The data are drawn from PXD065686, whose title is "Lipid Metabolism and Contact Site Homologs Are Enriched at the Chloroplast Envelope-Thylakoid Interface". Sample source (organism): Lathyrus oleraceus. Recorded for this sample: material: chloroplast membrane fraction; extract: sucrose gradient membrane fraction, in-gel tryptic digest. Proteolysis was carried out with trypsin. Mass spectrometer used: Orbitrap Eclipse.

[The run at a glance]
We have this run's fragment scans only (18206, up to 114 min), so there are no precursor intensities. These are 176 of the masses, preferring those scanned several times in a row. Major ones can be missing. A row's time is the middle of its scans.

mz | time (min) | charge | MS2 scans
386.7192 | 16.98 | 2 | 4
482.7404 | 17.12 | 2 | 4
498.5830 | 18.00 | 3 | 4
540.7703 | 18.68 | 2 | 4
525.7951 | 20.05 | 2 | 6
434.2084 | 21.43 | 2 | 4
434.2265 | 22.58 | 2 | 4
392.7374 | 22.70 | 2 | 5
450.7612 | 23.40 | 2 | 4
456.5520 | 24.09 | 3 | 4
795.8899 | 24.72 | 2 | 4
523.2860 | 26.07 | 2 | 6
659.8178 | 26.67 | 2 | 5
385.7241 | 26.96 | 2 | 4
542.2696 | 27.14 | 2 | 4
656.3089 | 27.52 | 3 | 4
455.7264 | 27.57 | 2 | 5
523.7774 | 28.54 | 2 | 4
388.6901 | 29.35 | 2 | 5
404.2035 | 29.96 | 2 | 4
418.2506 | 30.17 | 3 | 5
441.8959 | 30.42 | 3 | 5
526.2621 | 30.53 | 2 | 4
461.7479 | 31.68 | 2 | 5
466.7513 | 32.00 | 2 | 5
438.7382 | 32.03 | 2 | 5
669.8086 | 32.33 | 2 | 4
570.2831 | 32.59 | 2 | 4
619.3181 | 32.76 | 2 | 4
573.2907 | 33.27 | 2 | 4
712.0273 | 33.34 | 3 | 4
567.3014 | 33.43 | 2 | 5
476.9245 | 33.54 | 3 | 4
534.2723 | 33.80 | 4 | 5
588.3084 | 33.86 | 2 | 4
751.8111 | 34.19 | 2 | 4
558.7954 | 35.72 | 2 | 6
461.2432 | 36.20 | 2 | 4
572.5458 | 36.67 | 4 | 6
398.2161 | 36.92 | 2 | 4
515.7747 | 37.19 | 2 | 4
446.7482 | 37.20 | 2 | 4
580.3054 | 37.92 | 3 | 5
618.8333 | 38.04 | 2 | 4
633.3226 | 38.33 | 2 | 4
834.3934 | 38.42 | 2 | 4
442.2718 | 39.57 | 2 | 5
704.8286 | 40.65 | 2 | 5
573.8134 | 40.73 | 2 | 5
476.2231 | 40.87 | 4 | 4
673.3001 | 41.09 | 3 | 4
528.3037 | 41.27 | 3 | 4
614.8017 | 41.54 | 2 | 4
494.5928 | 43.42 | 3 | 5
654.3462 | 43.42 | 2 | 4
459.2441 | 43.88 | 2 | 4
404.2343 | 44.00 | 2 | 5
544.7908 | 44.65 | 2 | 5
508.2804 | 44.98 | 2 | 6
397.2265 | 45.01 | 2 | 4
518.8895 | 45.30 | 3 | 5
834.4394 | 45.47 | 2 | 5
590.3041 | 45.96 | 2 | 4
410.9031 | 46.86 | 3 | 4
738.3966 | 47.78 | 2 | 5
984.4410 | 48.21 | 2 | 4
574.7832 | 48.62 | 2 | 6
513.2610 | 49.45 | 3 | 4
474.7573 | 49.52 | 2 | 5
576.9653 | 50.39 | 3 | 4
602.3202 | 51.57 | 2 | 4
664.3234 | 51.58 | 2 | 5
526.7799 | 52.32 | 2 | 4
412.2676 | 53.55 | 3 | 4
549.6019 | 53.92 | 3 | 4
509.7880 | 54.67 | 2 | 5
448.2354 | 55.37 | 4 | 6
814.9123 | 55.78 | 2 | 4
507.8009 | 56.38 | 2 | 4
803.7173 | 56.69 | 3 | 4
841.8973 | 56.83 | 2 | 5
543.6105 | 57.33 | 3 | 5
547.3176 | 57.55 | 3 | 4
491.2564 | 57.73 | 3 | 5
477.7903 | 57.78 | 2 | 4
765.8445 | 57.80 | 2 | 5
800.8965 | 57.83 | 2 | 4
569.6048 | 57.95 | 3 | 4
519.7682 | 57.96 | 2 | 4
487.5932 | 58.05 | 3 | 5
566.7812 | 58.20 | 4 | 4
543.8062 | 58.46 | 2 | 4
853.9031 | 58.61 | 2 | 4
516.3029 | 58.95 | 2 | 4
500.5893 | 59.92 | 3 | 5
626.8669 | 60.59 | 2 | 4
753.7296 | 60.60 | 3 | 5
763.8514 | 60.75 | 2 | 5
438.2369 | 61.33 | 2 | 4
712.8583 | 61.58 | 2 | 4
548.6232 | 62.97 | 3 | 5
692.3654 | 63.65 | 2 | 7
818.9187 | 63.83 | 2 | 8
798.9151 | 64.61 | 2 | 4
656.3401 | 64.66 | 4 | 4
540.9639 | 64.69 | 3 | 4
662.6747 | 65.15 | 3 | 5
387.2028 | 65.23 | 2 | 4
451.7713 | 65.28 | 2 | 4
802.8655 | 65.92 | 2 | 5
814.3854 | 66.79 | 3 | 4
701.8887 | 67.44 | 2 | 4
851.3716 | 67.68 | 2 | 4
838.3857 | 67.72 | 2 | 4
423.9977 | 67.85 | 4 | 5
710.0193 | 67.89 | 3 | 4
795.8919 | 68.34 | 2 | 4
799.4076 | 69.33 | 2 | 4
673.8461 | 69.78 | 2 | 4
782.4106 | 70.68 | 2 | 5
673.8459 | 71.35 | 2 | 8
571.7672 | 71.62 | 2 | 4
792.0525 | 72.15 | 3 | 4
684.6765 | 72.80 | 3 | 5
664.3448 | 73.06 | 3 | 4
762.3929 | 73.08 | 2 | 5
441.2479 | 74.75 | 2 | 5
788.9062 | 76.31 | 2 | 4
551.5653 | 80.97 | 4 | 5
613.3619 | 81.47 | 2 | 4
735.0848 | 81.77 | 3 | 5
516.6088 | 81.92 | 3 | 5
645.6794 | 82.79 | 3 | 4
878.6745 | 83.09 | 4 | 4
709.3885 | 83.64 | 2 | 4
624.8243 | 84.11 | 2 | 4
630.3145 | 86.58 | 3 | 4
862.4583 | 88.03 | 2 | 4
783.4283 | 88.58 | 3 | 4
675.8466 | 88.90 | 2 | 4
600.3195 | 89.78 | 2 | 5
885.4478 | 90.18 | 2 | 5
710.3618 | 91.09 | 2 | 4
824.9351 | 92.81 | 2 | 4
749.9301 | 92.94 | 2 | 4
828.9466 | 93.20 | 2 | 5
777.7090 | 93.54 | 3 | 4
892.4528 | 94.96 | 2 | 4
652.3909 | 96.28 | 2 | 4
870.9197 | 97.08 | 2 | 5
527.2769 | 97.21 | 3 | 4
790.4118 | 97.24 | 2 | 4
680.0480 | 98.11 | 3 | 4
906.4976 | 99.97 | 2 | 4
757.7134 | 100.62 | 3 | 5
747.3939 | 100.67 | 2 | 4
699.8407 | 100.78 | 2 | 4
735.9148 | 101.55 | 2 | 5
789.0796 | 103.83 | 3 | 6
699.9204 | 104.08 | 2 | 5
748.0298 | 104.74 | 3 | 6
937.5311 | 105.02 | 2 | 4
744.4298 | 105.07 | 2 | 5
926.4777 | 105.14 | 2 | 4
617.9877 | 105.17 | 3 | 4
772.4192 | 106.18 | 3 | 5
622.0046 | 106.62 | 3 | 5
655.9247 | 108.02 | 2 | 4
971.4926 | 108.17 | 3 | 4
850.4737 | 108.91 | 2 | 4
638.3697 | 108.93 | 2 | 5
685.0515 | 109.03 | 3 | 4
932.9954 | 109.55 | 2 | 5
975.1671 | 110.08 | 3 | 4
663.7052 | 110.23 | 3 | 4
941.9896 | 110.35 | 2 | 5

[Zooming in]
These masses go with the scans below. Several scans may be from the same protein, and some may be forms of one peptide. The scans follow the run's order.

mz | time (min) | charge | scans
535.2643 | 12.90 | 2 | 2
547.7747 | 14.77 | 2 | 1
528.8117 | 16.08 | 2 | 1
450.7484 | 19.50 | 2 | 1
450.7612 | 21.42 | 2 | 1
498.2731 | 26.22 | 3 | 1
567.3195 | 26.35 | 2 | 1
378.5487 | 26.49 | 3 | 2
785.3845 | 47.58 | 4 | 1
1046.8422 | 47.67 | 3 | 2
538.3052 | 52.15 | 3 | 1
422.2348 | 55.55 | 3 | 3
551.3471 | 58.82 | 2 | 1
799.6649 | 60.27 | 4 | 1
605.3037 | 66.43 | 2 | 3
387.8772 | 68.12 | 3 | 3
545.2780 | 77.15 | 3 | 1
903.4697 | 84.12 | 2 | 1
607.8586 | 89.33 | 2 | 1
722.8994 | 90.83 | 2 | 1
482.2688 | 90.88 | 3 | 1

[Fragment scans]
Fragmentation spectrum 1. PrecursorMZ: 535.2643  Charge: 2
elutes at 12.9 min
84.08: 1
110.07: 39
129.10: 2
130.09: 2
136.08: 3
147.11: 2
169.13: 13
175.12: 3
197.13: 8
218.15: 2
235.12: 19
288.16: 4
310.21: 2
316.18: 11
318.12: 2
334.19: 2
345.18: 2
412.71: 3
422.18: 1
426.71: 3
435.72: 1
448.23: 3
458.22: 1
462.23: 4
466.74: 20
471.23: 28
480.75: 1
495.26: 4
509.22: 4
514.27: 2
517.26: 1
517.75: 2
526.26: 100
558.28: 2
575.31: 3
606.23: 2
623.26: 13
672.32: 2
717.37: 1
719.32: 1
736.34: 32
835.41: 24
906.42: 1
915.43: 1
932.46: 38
Call: HPVINSSC[Carbamidomethyl]R
Est. probability: 0.99
Peak labels:
prec-H2O++	526.26
H immonium	110.07
y8	932.46
y6	736.34
y7	835.41
y8++	466.74
b2	235.12
int PV-CO	169.13
y5	623.26
b3-H2O	316.18
int PV	197.13
y4	509.22
y1	175.12
y5-NH3	606.23
int PVI	310.21
b3	334.19
y2-NH3	318.12
y6-NH3	719.32
y8-NH3	915.43
y3	422.18
b7-H2O	717.37
y8-NH3++	458.22

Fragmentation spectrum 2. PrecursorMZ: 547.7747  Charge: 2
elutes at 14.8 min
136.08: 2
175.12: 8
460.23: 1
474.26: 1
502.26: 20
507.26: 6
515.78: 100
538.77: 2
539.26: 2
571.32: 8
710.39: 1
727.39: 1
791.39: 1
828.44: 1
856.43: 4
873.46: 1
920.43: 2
Call: M[Oxidation]GYRPAVER
Est. probability: 0.99
Peak labels:
prec-CH4SO++	515.78
y5	571.32
y1	175.12
b8-CH4SO	856.43
prec-NH3++	539.26
b8	920.43
prec-H2O++	538.77
Y immonium	136.08
y6-NH3	710.39
b7	791.39
b7-CH4SO	727.39
b4-CH4SO	460.23
y7-NH3	873.46

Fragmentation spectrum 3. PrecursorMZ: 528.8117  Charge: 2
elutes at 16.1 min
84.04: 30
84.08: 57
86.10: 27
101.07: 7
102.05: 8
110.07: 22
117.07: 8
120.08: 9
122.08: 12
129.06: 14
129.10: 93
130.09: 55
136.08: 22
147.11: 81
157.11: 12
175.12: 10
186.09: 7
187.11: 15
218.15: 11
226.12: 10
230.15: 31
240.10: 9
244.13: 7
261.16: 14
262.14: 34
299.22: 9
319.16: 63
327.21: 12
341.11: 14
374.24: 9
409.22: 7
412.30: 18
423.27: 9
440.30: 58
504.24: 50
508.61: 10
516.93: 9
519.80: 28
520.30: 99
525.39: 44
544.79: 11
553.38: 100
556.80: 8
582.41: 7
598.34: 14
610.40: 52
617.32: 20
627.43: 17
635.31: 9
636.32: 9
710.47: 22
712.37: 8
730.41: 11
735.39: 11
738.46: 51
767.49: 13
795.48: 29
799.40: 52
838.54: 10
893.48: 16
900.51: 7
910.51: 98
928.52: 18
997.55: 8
Call: RAVLIGQGDK
Est. probability: 0.99
Peak labels:
b5	553.38
prec-NH3++	520.30
b9	910.51
y1-H2O	129.10
y1	147.11
y3	319.16
b4	440.30
K-NH3 immonium	84.08
y1-NH3	130.09
b6	610.40
b7	738.46
y5	504.24
a5	525.39
y2	262.14
Q-NH3 immonium	84.04
b8	795.48
prec-H2O++	519.80
L/I immonium	86.10
a7	710.47
y6	617.32
a4	412.30
b9-NH3	893.48
a8	767.49
b3	327.21
y7	730.41
a3	299.22
b4-NH3	423.27
y9	900.51
Q immonium	101.07
a6	582.41
y2-H2O	244.13
int GQ	186.09

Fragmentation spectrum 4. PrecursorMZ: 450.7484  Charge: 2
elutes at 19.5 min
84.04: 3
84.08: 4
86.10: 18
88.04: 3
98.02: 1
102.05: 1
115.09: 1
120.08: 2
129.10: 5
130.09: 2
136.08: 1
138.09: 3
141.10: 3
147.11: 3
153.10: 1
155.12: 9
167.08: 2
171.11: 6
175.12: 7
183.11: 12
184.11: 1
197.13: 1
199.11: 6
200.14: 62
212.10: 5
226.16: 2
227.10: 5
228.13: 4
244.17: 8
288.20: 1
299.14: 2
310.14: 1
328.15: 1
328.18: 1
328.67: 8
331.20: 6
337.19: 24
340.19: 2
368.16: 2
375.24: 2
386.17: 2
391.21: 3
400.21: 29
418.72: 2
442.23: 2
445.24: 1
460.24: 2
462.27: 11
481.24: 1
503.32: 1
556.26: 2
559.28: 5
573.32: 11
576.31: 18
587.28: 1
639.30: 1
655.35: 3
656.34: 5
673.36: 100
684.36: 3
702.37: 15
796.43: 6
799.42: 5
Call: NLPNSSIR
Est. probability: 0.99
Peak labels:
y6	673.36
a2	200.14
y6++	337.19
L/I immonium	86.10
y5	576.31
y4	462.27
y6-NH3++	328.67
y1	175.12
y5-NH3	559.28
y6-NH3	656.34
int PN	212.10
b2	228.13
y6-H2O	655.35
int PNS	299.14
prec-NH3++	442.23
int PNSS	386.17
y3	375.24
y2	288.20
int PN-CO	184.11
y4-NH3	445.24
y6-H2O++	328.18
Apparently also in the isolation window: TPELESPK/2 at m/z 450.74, with y1 147.11, b2 199.11, y2 244.17, b3 328.15, y3 331.20, y4 460.24, y5 573.32, y6 702.37, y7 799.42

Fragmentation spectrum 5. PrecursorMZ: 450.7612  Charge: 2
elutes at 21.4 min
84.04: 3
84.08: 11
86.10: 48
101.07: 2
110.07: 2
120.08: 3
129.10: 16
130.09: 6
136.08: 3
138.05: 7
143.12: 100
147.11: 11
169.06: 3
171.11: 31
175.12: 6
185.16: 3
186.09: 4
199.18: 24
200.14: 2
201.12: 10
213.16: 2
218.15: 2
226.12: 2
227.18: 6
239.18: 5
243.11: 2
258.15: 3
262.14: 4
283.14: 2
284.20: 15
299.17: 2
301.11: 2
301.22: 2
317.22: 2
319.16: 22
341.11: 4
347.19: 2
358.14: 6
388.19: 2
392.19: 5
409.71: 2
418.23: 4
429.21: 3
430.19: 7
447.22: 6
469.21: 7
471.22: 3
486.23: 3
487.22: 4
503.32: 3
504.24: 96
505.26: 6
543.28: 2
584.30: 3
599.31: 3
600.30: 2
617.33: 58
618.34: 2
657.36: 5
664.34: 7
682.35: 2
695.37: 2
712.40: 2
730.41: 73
Relative to scan 3, the neutral mass is about 156.10 Da lighter. Recurring here: that scan's y1, y2, y3, y5, y6 and y7. Shifted by that mass: that scan's b3 to 171.11 (b2 here), b4 to 284.20 (b3 here).
Call: AVLIGQGDK
Est. probability: 0.99
Peak labels:
a2	143.12
y5	504.24
y7	730.41
y6	617.33
L/I immonium	86.10
b2	171.11
int LI-CO	199.18
y3	319.16
y1-H2O	129.10
b3	284.20
K-NH3 immonium	84.08
y1	147.11
y4-NH3	430.19
y1-NH3	130.09
int LI	227.18
y4	447.22
int GQGD	358.14
int GQ	186.09
y2	262.14
y5-NH3	487.22
Q-NH3 immonium	84.04
y4-H2O	429.21
int VL-CO	185.16
y6-H2O	599.31
y5-H2O	486.23
int IGQ	299.17
int VL	213.16
y7-H2O	712.40
Q immonium	101.07
y6-NH3	600.30
int GQG	243.11
int QGD	301.11

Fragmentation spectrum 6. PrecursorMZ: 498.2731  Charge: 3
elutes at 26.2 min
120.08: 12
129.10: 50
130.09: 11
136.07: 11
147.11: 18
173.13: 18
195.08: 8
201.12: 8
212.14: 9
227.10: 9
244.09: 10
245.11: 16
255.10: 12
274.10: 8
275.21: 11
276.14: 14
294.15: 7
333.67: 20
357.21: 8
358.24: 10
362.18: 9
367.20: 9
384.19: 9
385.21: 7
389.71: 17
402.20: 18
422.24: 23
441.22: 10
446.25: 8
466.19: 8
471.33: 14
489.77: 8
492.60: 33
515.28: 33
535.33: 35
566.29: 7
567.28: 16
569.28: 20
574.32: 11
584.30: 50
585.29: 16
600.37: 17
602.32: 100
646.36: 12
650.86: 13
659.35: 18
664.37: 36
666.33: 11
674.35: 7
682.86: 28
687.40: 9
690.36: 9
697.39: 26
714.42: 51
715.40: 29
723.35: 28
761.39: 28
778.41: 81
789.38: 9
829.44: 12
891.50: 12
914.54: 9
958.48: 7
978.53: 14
Call: KGESLSINEIM[Oxidation]KK
Est. probability: 0.99
Peak labels:
b6	602.32
y6	778.41
y6-CH4SO	714.42
b6-H2O	584.30
y1-H2O	129.10
y5	664.37
y4	535.33
b5	515.28
prec-NH3+++	492.60
b7	715.40
y12++	682.86
y6-NH3	761.39
b7-H2O	697.39
y3	422.24
b4	402.20
int SL-CO	173.13
y1	147.11
y6++	389.71
y5-CH4SO	600.37
b6-NH3	585.29
int M[Oxidation]K	276.14
y8	978.53
y4-CH4SO	471.33
y12-CH4SO++	650.86
y7	891.50
b8	829.44
y5-H2O	646.36
y2	275.21
a6	574.32
y1-NH3	130.09
int NE	244.09
y3-CH4SO	358.24
y8-CH4SO	914.54
a7	687.40
b4-H2O	384.19
int SL	201.12
int GES	274.10
y7++	446.25
y8++	489.77
y12-NH3++	674.35
b9	958.48

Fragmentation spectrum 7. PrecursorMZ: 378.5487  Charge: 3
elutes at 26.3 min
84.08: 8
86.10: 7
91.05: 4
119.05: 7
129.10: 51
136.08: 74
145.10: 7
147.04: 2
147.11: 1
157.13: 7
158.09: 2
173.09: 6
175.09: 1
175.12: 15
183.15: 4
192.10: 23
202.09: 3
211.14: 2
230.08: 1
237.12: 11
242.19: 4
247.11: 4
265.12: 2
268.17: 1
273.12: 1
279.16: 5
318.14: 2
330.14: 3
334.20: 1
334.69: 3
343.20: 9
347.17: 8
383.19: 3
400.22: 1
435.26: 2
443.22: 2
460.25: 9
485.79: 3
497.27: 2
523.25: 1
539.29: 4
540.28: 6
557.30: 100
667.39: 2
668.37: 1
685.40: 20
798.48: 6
Call: YTAIKPLGDR
Est. probability: 0.99
Peak labels:
y5	557.30
Y immonium	136.08
y6	685.40
y1	175.12
a2	237.12
y4	460.25
y6++	343.20
K-NH3 immonium	84.08
y3	347.17
int TA-CO	145.10
L/I immonium	86.10
y7	798.48
y5-NH3	540.28
int TA	173.09
y5++	279.16
int IK	242.19
y5-H2O	539.29
int PL-CO	183.15
b2-H2O	247.11
y9++	485.79
y3-NH3	330.14
y6-NH3++	334.69
int PLGD	383.19
b3-H2O	318.14
y8++	435.26
b2	265.12
y1-NH3	158.09
int PL	211.14
y6-H2O	667.39
y4-NH3	443.22
y6-NH3	668.37
int PLG	268.17
y6-H2O++	334.20
y2-NH3	273.12

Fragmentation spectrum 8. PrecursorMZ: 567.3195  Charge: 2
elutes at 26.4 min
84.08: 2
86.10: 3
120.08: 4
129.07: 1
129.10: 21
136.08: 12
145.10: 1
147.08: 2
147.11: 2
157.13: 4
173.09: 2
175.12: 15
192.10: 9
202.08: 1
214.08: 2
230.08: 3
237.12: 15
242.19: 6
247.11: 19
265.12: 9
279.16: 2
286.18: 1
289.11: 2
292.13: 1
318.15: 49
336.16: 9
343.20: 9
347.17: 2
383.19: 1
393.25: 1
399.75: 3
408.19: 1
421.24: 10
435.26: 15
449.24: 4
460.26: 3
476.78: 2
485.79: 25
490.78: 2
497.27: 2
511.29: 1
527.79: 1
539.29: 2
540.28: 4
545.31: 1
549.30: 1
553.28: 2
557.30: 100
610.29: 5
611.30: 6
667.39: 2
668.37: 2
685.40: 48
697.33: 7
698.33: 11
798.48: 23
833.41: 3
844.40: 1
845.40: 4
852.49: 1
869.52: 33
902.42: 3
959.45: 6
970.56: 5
The same neutral mass as scan 7, in a different charge state and at about the same time. Shared peaks include scan 7's y4, y5, y5++, y6, y6++, y7, y8++ and y9++.
Call: YTAIKPLGDR
Est. probability: 0.99
Peak labels:
y5	557.30
b3-H2O	318.15
y6	685.40
y8	869.52
y9++	485.79
y7	798.48
b2-H2O	247.11
y1	175.12
a2	237.12
y8++	435.26
Y immonium	136.08
a4	421.24
b2	265.12
y6++	343.20
b3	336.16
int IK	242.19
y9	970.56
b4	449.24
y5-NH3	540.28
L/I immonium	86.10
y4	460.26
y7++	399.75
y6-H2O	667.39
y3	347.17
y6-NH3	668.37
K-NH3 immonium	84.08
y5-H2O	539.29
y9-H2O++	476.78
int TA	173.09
y5++	279.16
int PLGD	383.19
int TAI	286.18
int TA-CO	145.10
y8-NH3	852.49

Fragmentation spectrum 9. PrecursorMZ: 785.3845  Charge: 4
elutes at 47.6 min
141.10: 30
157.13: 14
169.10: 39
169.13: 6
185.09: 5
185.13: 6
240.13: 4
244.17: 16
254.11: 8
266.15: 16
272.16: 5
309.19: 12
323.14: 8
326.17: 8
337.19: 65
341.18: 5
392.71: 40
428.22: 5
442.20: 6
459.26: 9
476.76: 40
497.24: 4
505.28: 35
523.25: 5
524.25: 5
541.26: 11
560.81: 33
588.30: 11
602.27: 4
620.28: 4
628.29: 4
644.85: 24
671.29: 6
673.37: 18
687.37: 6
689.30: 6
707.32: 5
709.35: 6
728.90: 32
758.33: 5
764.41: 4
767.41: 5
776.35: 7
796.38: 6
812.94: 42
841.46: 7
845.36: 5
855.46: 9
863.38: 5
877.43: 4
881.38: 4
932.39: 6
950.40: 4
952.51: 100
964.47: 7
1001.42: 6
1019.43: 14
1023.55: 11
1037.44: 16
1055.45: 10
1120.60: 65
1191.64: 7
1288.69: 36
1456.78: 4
Call: ALSSSSSSSSSSPSSSTPAPAPAPAPAPVESQPK
Est. probability: 0.99
Peak labels:
y9	952.51
int PAPA	337.19
y11	1120.60
y17++	812.94
y7++	392.71
y9++	476.76
int PA	169.10
y13	1288.69
int PAPAPA	505.28
y11++	560.81
y15++	728.90
int PA-CO	141.10
y13++	644.85
int PAP	266.15
b12-H2O	1037.44
y2	244.17
a2	157.13
int PVESQ	541.26
y5	588.30
y10	1023.55
b12	1055.45
y8	855.46
y4	459.26
int PVE	326.17
y12	1191.64
b9-H2O	776.35
y6	687.37
b2	185.13
b8-H2O	689.30
int ESQP	442.20
b4-H2O	341.18
int SP	185.09
b10-H2O	863.38
b8	707.32
b3	272.16
y15	1456.78
int APA	240.13
b10	881.38
y16++	764.41

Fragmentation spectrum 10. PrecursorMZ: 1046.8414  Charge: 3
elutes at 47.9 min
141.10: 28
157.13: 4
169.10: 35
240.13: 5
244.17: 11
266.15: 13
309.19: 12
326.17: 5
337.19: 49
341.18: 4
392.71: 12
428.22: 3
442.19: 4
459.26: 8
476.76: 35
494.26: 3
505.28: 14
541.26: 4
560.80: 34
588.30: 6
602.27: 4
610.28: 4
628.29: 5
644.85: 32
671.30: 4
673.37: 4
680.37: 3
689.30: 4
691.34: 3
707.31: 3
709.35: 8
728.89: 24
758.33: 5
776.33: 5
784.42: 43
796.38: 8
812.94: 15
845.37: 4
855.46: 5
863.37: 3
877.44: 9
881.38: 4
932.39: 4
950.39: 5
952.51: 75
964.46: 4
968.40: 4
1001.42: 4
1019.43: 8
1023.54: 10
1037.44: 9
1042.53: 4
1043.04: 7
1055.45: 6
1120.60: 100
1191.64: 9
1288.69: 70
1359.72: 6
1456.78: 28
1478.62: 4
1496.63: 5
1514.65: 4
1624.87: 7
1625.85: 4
The same neutral mass as scan 9, at another charge and at about the same time. Shared peaks include that scan's y11, y11++, y12, y13, y13++, y15, y15++ and y17++.
Call: ALSSSSSSSSSSPSSSTPAPAPAPAPAPVESQPK
Est. probability: 0.99
Peak labels:
y11	1120.60
y9	952.51
y13	1288.69
int PAPA	337.19
y7	784.42
y9++	476.76
int PA	169.10
y11++	560.80
y13++	644.85
int PA-CO	141.10
y15	1456.78
y15++	728.89
y17++	812.94
int PAPAPA	505.28
int PAP	266.15
y7++	392.71
y2	244.17
y10	1023.54
y12	1191.64
b12-H2O	1037.44
y4	459.26
y17	1624.87
y22++ iso1	1043.04
b12	1055.45
y5	588.30
y14	1359.72
y8	855.46
int APA	240.13
int PVE	326.17
b17-H2O	1496.63
b9-H2O	776.33
y22++	1042.53
a2	157.13
b17	1514.65
int PVESQ	541.26
b10	881.38
int ESQP	442.19
b4-H2O	341.18
b7-H2O	602.27
b10-H2O	863.37
int PAPVE	494.26
b5-H2O	428.22
y14++	680.37

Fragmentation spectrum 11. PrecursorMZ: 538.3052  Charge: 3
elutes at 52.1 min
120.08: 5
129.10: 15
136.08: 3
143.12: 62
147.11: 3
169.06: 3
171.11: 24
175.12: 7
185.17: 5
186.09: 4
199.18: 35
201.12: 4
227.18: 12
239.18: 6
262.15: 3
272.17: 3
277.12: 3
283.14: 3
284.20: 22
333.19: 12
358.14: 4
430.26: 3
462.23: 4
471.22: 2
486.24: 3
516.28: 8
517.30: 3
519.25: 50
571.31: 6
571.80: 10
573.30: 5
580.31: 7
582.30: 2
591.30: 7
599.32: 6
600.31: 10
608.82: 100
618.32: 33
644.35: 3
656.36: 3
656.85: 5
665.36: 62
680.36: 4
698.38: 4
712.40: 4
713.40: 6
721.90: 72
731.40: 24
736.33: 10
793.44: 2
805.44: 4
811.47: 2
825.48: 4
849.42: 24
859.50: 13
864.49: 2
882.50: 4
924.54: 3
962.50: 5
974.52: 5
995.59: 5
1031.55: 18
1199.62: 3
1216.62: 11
Against scan 5, this peptide measures about 712.39 Da heavier. The peaks in common include that scan's b2 and b3. Moved by the same mass: that scan's y1 to 859.50 (y8 here), y2 to 974.52 (y9 here), y3 to 1031.55 (y10 here), y5 to 1216.62 (y12 here).
Call: AVLIGQGDKLVGEASR
Est. probability: 0.99
Peak labels:
y12++	608.82
y14++	721.90
y13++	665.36
a2	143.12
y5	519.25
int LI-CO	199.18
y6	618.32
b2	171.11
y7	731.40
b3	284.20
y10	1031.55
y8	859.50
int LI	227.18
y3	333.19
y12	1216.62
y6-H2O	600.31
y11-NH3++	571.80
y10++	516.28
y1	175.12
y11++	580.31
y7-H2O	713.40
y11-H2O++	571.31
y9	974.52
y13-NH3++	656.85
b10	995.59
int GQ	186.09
int GQGD	358.14
y4	462.23
y8++	430.26
y13-H2O++	656.36
y2	262.15
b9-H2O	864.49

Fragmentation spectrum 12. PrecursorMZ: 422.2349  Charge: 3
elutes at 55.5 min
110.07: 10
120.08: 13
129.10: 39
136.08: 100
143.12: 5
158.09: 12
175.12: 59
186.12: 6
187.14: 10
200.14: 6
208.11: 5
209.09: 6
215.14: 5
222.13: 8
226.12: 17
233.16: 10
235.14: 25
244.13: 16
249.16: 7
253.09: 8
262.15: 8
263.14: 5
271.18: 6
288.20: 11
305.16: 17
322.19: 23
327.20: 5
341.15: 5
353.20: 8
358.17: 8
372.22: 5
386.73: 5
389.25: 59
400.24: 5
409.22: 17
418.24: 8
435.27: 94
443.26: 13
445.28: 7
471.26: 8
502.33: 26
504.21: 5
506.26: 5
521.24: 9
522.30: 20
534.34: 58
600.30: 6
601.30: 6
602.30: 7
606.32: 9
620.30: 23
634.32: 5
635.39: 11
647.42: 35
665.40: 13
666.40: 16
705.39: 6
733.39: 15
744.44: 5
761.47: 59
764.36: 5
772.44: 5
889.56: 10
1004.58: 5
Call: GKDGLEYITLR
Est. probability: 0.99
Peak labels:
Y immonium	136.08
y1	175.12
y3	389.25
y4	502.33
y5	665.40
a5	443.26
y1-NH3	158.09
y2	288.20
b4	358.17
b5	471.26
y2-NH3	271.18
b6	600.30
b2	186.12
b4-NH3	341.15
y3-NH3	372.22
Apparently also in the isolation window: VYDKNIVLFR/3 at m/z 422.91, with b2 263.14, y2 322.19, y3 435.27, b4 506.26, y4 534.34, b5 620.30, y5 647.42, b6 733.39, y6 761.47, y7 889.56, y8 1004.58

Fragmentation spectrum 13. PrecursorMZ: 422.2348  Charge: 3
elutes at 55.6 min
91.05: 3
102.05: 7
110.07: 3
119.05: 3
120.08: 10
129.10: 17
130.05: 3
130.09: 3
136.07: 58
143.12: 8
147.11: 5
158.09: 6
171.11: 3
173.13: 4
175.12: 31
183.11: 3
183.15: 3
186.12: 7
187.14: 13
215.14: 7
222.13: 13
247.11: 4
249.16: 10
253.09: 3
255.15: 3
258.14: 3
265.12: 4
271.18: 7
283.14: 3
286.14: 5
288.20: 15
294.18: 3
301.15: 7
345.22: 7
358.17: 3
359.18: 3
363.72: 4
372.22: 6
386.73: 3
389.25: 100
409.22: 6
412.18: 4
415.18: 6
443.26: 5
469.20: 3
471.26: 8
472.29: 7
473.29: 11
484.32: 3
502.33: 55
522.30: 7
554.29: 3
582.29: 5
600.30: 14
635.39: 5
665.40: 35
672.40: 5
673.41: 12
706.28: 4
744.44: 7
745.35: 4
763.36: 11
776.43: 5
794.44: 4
The same precursor as scan 12 and at about the same time. Recurring here: that scan's b4, b5, b6, y1, y2, y3, y4 and y5.
Call: GKDGLEYITLR
Est. probability: 0.99
Peak labels:
y3	389.25
Y immonium	136.07
y4	502.33
y5	665.40
y1	175.12
y2	288.20
b6	600.30
int IT-CO	187.14
b7	763.36
b5	471.26
int GL-CO	143.12
y2-NH3	271.18
E immonium	102.05
b3	301.15
b2	186.12
int IT	215.14
y1-NH3	158.09
y3-NH3	372.22
int DGLE	415.18
b6-H2O	582.29
a5	443.26
y6-H2O	776.43
int DGL	286.14
b7-H2O	745.35
y6	794.44
b4	358.17
y4-H2O	484.32
int GL	171.11
b3-H2O	283.14

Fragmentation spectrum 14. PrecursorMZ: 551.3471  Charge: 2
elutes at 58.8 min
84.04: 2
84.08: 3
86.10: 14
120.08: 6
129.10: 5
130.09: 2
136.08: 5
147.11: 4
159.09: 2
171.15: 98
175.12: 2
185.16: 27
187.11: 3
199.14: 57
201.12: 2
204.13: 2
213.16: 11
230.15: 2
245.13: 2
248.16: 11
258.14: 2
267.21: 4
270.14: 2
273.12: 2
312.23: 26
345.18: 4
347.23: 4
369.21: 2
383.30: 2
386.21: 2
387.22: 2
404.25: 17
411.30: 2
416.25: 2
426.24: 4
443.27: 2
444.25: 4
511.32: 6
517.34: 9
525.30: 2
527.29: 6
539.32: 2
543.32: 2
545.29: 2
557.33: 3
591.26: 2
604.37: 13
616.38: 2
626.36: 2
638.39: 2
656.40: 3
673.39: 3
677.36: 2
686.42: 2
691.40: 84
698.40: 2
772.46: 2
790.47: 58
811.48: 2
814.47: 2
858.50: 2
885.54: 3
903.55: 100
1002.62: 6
Call: VVLVSSIGVTK
Est. probability: 0.99
Peak labels:
y9	903.55
a2	171.15
y7	691.40
y8	790.47
b2	199.14
int VL-CO	185.16
b3	312.23
y4	404.25
L/I immonium	86.10
y6	604.37
y2	248.16
int VL	213.16
y5	517.34
y10	1002.62
y1-H2O	129.10
y3	347.23
int SSIG	345.18
y1	147.11
y7-H2O	673.39
int VS	187.11
K-NH3 immonium	84.08
y9-H2O	885.54
y1-NH3	130.09
b4	411.30
y8-H2O	772.46
a4	383.30
y2-H2O	230.15
int SIG	258.14
y9-H2O++	443.27
int SI	201.12

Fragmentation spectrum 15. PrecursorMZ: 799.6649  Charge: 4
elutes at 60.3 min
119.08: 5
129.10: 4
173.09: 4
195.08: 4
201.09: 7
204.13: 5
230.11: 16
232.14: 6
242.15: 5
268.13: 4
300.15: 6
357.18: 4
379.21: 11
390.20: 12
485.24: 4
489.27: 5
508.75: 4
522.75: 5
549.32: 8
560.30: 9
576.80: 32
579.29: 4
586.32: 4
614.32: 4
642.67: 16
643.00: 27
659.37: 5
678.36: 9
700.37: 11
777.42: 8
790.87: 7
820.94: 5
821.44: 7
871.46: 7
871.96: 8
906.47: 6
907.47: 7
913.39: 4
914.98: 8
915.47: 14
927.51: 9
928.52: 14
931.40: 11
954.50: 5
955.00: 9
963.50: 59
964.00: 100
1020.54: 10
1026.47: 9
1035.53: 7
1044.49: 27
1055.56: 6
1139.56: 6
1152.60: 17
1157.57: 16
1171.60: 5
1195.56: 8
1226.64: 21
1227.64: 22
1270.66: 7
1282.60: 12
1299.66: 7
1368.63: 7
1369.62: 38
Call: EAEEKTEGGILLPSTAQSKPQGGEVVAVGEGK
Est. probability: 0.90
Peak labels:
y20++ iso1	964.00
y20++	963.50
y20+++ iso1	643.00
b10	1044.49
y13 iso1	1227.64
y13	1226.64
y20+++	642.67
b11	1157.57
y19++ iso1	915.47
y4	390.20
b9	931.40
y20-NH3++	955.00
b10-H2O	1026.47
y6	560.30
y18++ iso1	871.96
y19++	914.98
b12	1270.66
y17++ iso1	821.44
y18++	871.46
b2	201.09
y19-NH3++	906.47
b11-H2O	1139.56
y2	204.13
y17++	820.94
y20-H2O++	954.50
y5	489.27
y7	659.37
b10++	522.75
y1-H2O	129.10
b9-H2O	913.39
int PSTAQ	485.24
a2	173.09
int EGGI	357.18
b11++	579.29
Apparently also in the isolation window: TQSSC[Carbamidomethyl]QEVEGIFGR/2 at m/z 799.37, with b2 230.11, y2 232.14, y3 379.21, y5 549.32, y6 678.36, y12 1368.63

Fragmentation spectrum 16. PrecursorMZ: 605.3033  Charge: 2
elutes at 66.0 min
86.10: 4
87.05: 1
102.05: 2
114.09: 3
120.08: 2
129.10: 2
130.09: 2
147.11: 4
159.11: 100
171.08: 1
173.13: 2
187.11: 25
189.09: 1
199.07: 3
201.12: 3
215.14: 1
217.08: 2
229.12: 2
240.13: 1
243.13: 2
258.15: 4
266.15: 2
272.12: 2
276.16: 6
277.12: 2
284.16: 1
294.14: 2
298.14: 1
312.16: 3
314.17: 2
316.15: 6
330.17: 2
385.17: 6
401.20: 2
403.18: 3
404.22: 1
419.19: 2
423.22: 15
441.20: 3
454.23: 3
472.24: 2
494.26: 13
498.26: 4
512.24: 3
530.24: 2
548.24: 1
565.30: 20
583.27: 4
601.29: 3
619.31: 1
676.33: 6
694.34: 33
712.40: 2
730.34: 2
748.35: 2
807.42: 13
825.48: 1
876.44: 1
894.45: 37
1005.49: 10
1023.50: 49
Call: SVESIEAAFEK
Est. probability: 0.99
Peak labels:
a2	159.11
y9	1023.50
y8	894.45
y6	694.34
b2	187.11
y5	565.30
y3	423.22
y4	494.26
y7	807.42
y9-H2O	1005.49
b4-H2O	385.17
y6-H2O	676.33
b3	316.15
y2	276.16
L/I immonium	86.10
y1	147.11
y2-H2O	258.15
int ES-H2O	199.07
b4	403.18
int ESI-H2O	312.16
int SI	201.12
y1-H2O	129.10
int EAAF	419.19
int IE	243.13
F immonium	120.08
int ES	217.08
E immonium	102.05
int SI-CO	173.13
int FE	277.12
int SIEA	401.20
int VE	229.12
y1-NH3	130.09
int EAA	272.12
int IEA	314.17
int ESI	330.17
y8-H2O	876.44
b3-H2O	298.14
y7++	404.22
int ES-CO	189.09
int IE-CO	215.14

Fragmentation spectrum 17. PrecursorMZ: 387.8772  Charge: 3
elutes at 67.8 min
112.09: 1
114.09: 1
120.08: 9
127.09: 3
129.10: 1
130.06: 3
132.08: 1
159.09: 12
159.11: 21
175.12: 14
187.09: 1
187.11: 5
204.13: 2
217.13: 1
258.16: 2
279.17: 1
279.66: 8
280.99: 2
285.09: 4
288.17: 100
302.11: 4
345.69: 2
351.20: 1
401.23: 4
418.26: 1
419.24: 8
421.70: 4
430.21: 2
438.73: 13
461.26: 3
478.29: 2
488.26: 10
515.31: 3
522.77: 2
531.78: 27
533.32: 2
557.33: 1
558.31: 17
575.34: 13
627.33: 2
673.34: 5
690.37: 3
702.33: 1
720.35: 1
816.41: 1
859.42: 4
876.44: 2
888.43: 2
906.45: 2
Call: VSVWDPFRR
Est. probability: 0.99
Peak labels:
y4++	288.17
y8++	531.78
a2	159.11
y4-NH3	558.31
y1	175.12
y4	575.34
y6++	438.73
W immonium	159.09
y7++	488.26
F immonium	120.08
y4-NH3++	279.66
b2	187.11
y5-NH3	673.34
y6-NH3	859.42
int PFR	401.23
int WD	302.11
y3-NH3	461.26
y5	690.37
y6	876.44
y5++	345.69
y3	478.29
y6-NH3++	430.21
y8-H2O++	522.77
R-NH3 immonium	112.09
y4-H2O	557.33

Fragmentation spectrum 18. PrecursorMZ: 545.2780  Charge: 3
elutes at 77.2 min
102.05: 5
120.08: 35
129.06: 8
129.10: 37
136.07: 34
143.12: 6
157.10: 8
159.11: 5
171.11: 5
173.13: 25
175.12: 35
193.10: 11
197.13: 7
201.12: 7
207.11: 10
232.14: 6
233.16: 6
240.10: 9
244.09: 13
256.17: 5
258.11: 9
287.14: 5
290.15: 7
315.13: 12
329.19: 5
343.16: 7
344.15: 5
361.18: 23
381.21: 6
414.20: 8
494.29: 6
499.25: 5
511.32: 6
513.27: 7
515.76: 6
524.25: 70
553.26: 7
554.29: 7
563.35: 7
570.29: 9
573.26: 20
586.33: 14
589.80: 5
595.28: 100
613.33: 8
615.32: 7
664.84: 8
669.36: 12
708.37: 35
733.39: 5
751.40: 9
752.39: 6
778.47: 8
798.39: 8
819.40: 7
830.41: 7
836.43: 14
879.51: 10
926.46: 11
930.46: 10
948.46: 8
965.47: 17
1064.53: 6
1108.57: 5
Call: GVVNEAVEQIAYADR
Est. probability: 0.99
Peak labels:
y5	595.28
y4	524.25
a2	129.10
y1	175.12
y6	708.37
Y immonium	136.07
y3	361.18
y8	965.47
y7	836.43
int NE	244.09
b7	669.36
int NEA	315.13
b9	926.46
b6	570.29
int EQ-H2O	240.10
int EQ	258.11
b2	157.10
b8	798.39
int VNEA	414.20
y7-NH3	819.40
b6-NH3	553.26
y2	290.15
int VNE	343.16
y9	1064.53
int AV-CO	143.12
int AV	171.11
y3-NH3	344.15
E immonium	102.05
b5	499.25
b3	256.17

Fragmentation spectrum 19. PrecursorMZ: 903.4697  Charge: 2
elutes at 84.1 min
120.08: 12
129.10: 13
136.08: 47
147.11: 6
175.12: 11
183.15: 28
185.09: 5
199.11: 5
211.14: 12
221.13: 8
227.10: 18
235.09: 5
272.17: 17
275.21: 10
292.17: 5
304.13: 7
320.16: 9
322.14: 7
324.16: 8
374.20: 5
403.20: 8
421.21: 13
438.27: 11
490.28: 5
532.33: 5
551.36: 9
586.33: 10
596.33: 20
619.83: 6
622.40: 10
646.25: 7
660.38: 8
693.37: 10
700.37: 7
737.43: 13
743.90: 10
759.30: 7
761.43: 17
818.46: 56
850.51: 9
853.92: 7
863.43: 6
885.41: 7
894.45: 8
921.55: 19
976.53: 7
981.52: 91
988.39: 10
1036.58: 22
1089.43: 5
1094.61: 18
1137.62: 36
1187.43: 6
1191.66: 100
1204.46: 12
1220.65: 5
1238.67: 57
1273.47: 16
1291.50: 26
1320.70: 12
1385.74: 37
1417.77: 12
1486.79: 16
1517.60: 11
Call: VGYTFTTDALDALYKK
Est. probability: 0.99
Peak labels:
y11	1238.67
Y immonium	136.08
y12	1385.74
y10	1137.62
y9	1036.58
y8	921.55
y13	1486.79
y6	737.43
a2	129.10
b4	421.21
F immonium	120.08
y3	438.27
y5	622.40
y2	275.21
y13++	743.90
y12++	693.37
y4	551.36
y7	850.51
b3	320.16
b4-H2O	403.20
int GYT	322.14
int GYT-H2O	304.13
b8	885.41
y11++	619.83
y1	147.11
a3	292.17
y11-H2O	1220.65

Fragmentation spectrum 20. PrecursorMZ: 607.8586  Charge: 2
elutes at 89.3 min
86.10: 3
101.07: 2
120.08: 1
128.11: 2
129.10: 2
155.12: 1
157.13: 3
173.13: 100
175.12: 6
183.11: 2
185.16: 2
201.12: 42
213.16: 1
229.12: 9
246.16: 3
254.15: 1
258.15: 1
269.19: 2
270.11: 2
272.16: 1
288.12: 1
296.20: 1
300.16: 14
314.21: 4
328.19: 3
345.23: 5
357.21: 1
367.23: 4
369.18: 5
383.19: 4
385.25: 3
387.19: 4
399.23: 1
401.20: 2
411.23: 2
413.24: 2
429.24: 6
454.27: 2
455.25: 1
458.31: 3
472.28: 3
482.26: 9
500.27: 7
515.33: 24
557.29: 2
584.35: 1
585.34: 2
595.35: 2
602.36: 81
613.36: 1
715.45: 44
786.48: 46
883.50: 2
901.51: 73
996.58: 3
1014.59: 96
Call: TVLDAISGIVAR
Est. probability: 0.99
Peak labels:
a2	173.13
y10	1014.59
y6	602.36
y9	901.51
y8	786.48
y7	715.45
b2	201.12
y5	515.33
int LDA	300.16
b5-H2O	482.26
int LD	229.12
b5	500.27
y1	175.12
b4	429.24
y3	345.23
b3	314.21
int DAIS	387.19
y4	458.31
y2	246.16
y10-H2O	996.58
a5	472.28
L/I immonium	86.10
b4-H2O	411.23
int LDAI	413.24
b2-H2O	183.11
y9-H2O	883.50
int VL-CO	185.16
b6-H2O	595.35
int VLDA	399.23
int AIS-H2O	254.15
b3-H2O	296.20
int ISG	258.15
y6-H2O	584.35
int VL	213.16
int AIS	272.16
b6	613.36
int SGIV	357.21

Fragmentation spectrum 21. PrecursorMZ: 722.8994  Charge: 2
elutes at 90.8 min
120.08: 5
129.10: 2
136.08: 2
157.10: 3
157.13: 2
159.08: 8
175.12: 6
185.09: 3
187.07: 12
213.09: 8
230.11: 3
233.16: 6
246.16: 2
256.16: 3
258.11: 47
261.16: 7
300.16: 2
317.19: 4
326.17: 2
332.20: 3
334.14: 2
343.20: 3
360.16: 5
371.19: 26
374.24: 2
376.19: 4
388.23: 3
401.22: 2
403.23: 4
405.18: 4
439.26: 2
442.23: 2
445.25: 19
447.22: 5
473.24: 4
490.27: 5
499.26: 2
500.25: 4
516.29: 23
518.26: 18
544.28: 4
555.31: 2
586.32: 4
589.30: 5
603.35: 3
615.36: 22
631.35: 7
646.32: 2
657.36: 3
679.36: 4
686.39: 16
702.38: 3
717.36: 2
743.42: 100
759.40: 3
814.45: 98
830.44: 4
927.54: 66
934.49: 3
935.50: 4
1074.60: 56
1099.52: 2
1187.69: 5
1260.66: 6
Call: DAALFLAGAVAGAAAR
Est. probability: 0.99
Peak labels:
y9	743.42
y10	814.45
y11	927.54
y12	1074.60
b3	258.11
b4	371.19
y6	516.29
y7	615.36
y5	445.25
b5	518.26
y8	686.39
b2	187.07
a2	159.08
b6	631.35
int LF	261.16
int LF-CO	233.16
y1	175.12
y13	1187.69
a5	490.27
F immonium	120.08
b5-H2O	500.25
b9	830.44
int AALF	403.23
y3	317.19
int ALF	332.20
a4	343.20
y4	388.23
b7	702.38
int AAL	256.16
b8	759.40
a6	603.35
a3	230.11
y6-NH3	499.26
y2	246.16
int LFL	374.24

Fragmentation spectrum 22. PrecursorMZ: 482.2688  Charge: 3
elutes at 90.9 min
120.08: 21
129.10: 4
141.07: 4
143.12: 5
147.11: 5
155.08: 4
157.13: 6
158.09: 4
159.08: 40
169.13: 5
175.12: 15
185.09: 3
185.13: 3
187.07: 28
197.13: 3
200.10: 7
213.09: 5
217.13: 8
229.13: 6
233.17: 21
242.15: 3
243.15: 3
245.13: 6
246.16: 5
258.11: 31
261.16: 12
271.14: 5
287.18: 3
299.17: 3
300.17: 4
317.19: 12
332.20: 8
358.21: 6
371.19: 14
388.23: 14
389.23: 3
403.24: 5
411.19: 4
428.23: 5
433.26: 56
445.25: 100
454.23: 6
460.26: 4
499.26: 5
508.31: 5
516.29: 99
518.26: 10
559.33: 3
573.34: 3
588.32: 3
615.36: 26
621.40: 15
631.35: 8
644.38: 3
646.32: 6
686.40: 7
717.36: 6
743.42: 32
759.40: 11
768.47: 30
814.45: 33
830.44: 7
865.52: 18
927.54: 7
The same neutral mass as scan 21, at another charge and at about the same time. The peaks in common include scan 21's y4, y5, y6, y7, y8, y9, y10 and y11.
Call: DAALFLAGAVAGAAAR
Est. probability: 0.99
Peak labels:
y5	445.25
y6	516.29
a2	159.08
y10	814.45
y9	743.42
b3	258.11
b2	187.07
y7	615.36
int LF-CO	233.17
F immonium	120.08
y1	175.12
y4	388.23
b4	371.19
int LF	261.16
y3	317.19
b8	759.40
b5	518.26
int ALF	332.20
b6	631.35
y11	927.54
b9	830.44
int AGA	200.10
y8	686.40
int AL-CO	157.13
y2-NH3	229.13
int AGAA	271.14
y6-NH3	499.26
int AALF	403.24
y2	246.16
y5-NH3	428.23
y1-NH3	158.09
y3-NH3	300.17
int AGAV	299.17
int AL	185.13
int LAG	242.15
Apparently also in the isolation window: VPFLFTIK/2 at m/z 482.80, with y1 147.11, b2 197.13, y4 508.31, y5 621.40, y6 768.47, y7 865.52

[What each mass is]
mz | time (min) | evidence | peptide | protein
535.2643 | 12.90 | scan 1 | HPVINSSC[Carbamidomethyl]R | Dihydrolipoamide acetyltransferase component of pyruvate dehydrogenase complex (A0A9D5A927)
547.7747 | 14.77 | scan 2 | M[Oxidation]GYRPAVER | Gag-Pol polyprotein/retrotransposon (A0A9D4X0Q8)
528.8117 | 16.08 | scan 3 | RAVLIGQGDK | NAD(P)-binding domain-containing protein (A0A9D4YBX7)
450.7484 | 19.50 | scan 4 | NLPNSSIR | Uncharacterized protein (A0A9D4W0K0)
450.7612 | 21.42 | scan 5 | AVLIGQGDK | NAD(P)-binding domain-containing protein (A0A9D4YBX7)
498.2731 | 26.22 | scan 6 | KGESLSINEIM[Oxidation]KK | Gag-Pol polyprotein/retrotransposon (A0A9D4X0Q8)
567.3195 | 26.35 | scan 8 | YTAIKPLGDR | 20 kDa chaperonin, chloroplastic (A0A9D5GY82)
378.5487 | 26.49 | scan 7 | YTAIKPLGDR | 20 kDa chaperonin, chloroplastic (A0A9D5GY82)
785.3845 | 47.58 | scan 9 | ALSSSSSSSSSSPSSSTPAPAPAPAPAPVESQPK | Dihydrolipoamide acetyltransferase component of pyruvate dehydrogenase complex (A0A9D5A927)
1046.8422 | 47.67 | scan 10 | ALSSSSSSSSSSPSSSTPAPAPAPAPAPVESQPK | Dihydrolipoamide acetyltransferase component of pyruvate dehydrogenase complex (A0A9D5A927)
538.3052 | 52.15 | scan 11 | AVLIGQGDKLVGEASR | NAD(P)-binding domain-containing protein (A0A9D4YBX7)
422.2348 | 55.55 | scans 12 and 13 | GKDGLEYITLR | 20 kDa chaperonin, chloroplastic (A0A9D5GY82)
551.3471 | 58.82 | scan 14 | VVLVSSIGVTK | NAD(P)-binding domain-containing protein (A0A9D4YBX7)
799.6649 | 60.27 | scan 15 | EAEEKTEGGILLPSTAQSKPQGGEVVAVGEGK | 20 kDa chaperonin, chloroplastic (A0A9D5GY82)
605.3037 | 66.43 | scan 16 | SVESIEAAFEK | Tyrosine/serine/threonine protein phosphatase (A0A9D4XCS0)
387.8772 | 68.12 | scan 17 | VSVWDPFRR | Tyrosine/serine/threonine protein phosphatase (A0A9D4XCS0)
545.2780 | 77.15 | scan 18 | GVVNEAVEQIAYADR | CobW C-terminal domain-containing protein (A0A9D5A8J3)
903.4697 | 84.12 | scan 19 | VGYTFTTDALDALYKK | Dihydrolipoamide acetyltransferase component of pyruvate dehydrogenase complex (A0A9D5A927)
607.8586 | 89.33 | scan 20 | TVLDAISGIVAR | Uncharacterized protein (A0A9D4W0K0)
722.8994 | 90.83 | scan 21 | DAALFLAGAVAGAAAR | Uncharacterized protein (A0A9D4W0K0)
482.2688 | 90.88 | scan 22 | DAALFLAGAVAGAAAR | Uncharacterized protein (A0A9D4W0K0)

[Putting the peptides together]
- Scans 1, 9, 10 and 19: 3 peptides of Dihydrolipoamide acetyltransferase component of pyruvate dehydrogenase complex (KIW84_065047, A0A9D5A927). These scans cover residues 127-160, 272-287 and 310-318 of its 466 residues.
- Scans 2 and 6: 2 peptides of Gag-Pol polyprotein/retrotransposon (KIW84_056252, A0A9D4X0Q8). These scans cover residues 95-107 and 145-153 of its 226 residues.
- Scans 3, 5, 11 and 14: 4 peptides of NAD(P)-binding domain-containing protein (KIW84_022209, A0A9D4YBX7). These scans cover residues 192-202 and 264-280 of its 328 residues.
- Scans 4, 20, 21 and 22: 3 peptides of Uncharacterized protein (KIW84_076701, A0A9D4W0K0). These scans cover residues 85-100, 312-323 and 340-347 of its 380 residues.
- Scans 7, 8, 12, 13 and 15: 3 peptides of 20 kDa chaperonin, chloroplastic (KIW84_013778, A0A9D5GY82). These scans cover residues 60-69, 76-107 and 235-245 of its 254 residues.
- Scans 16 and 17: 2 peptides of Tyrosine/serine/threonine protein phosphatase (KIW84_041507, A0A9D4XCS0). These scans cover residues 57-65 and 94-104 of its 251 residues.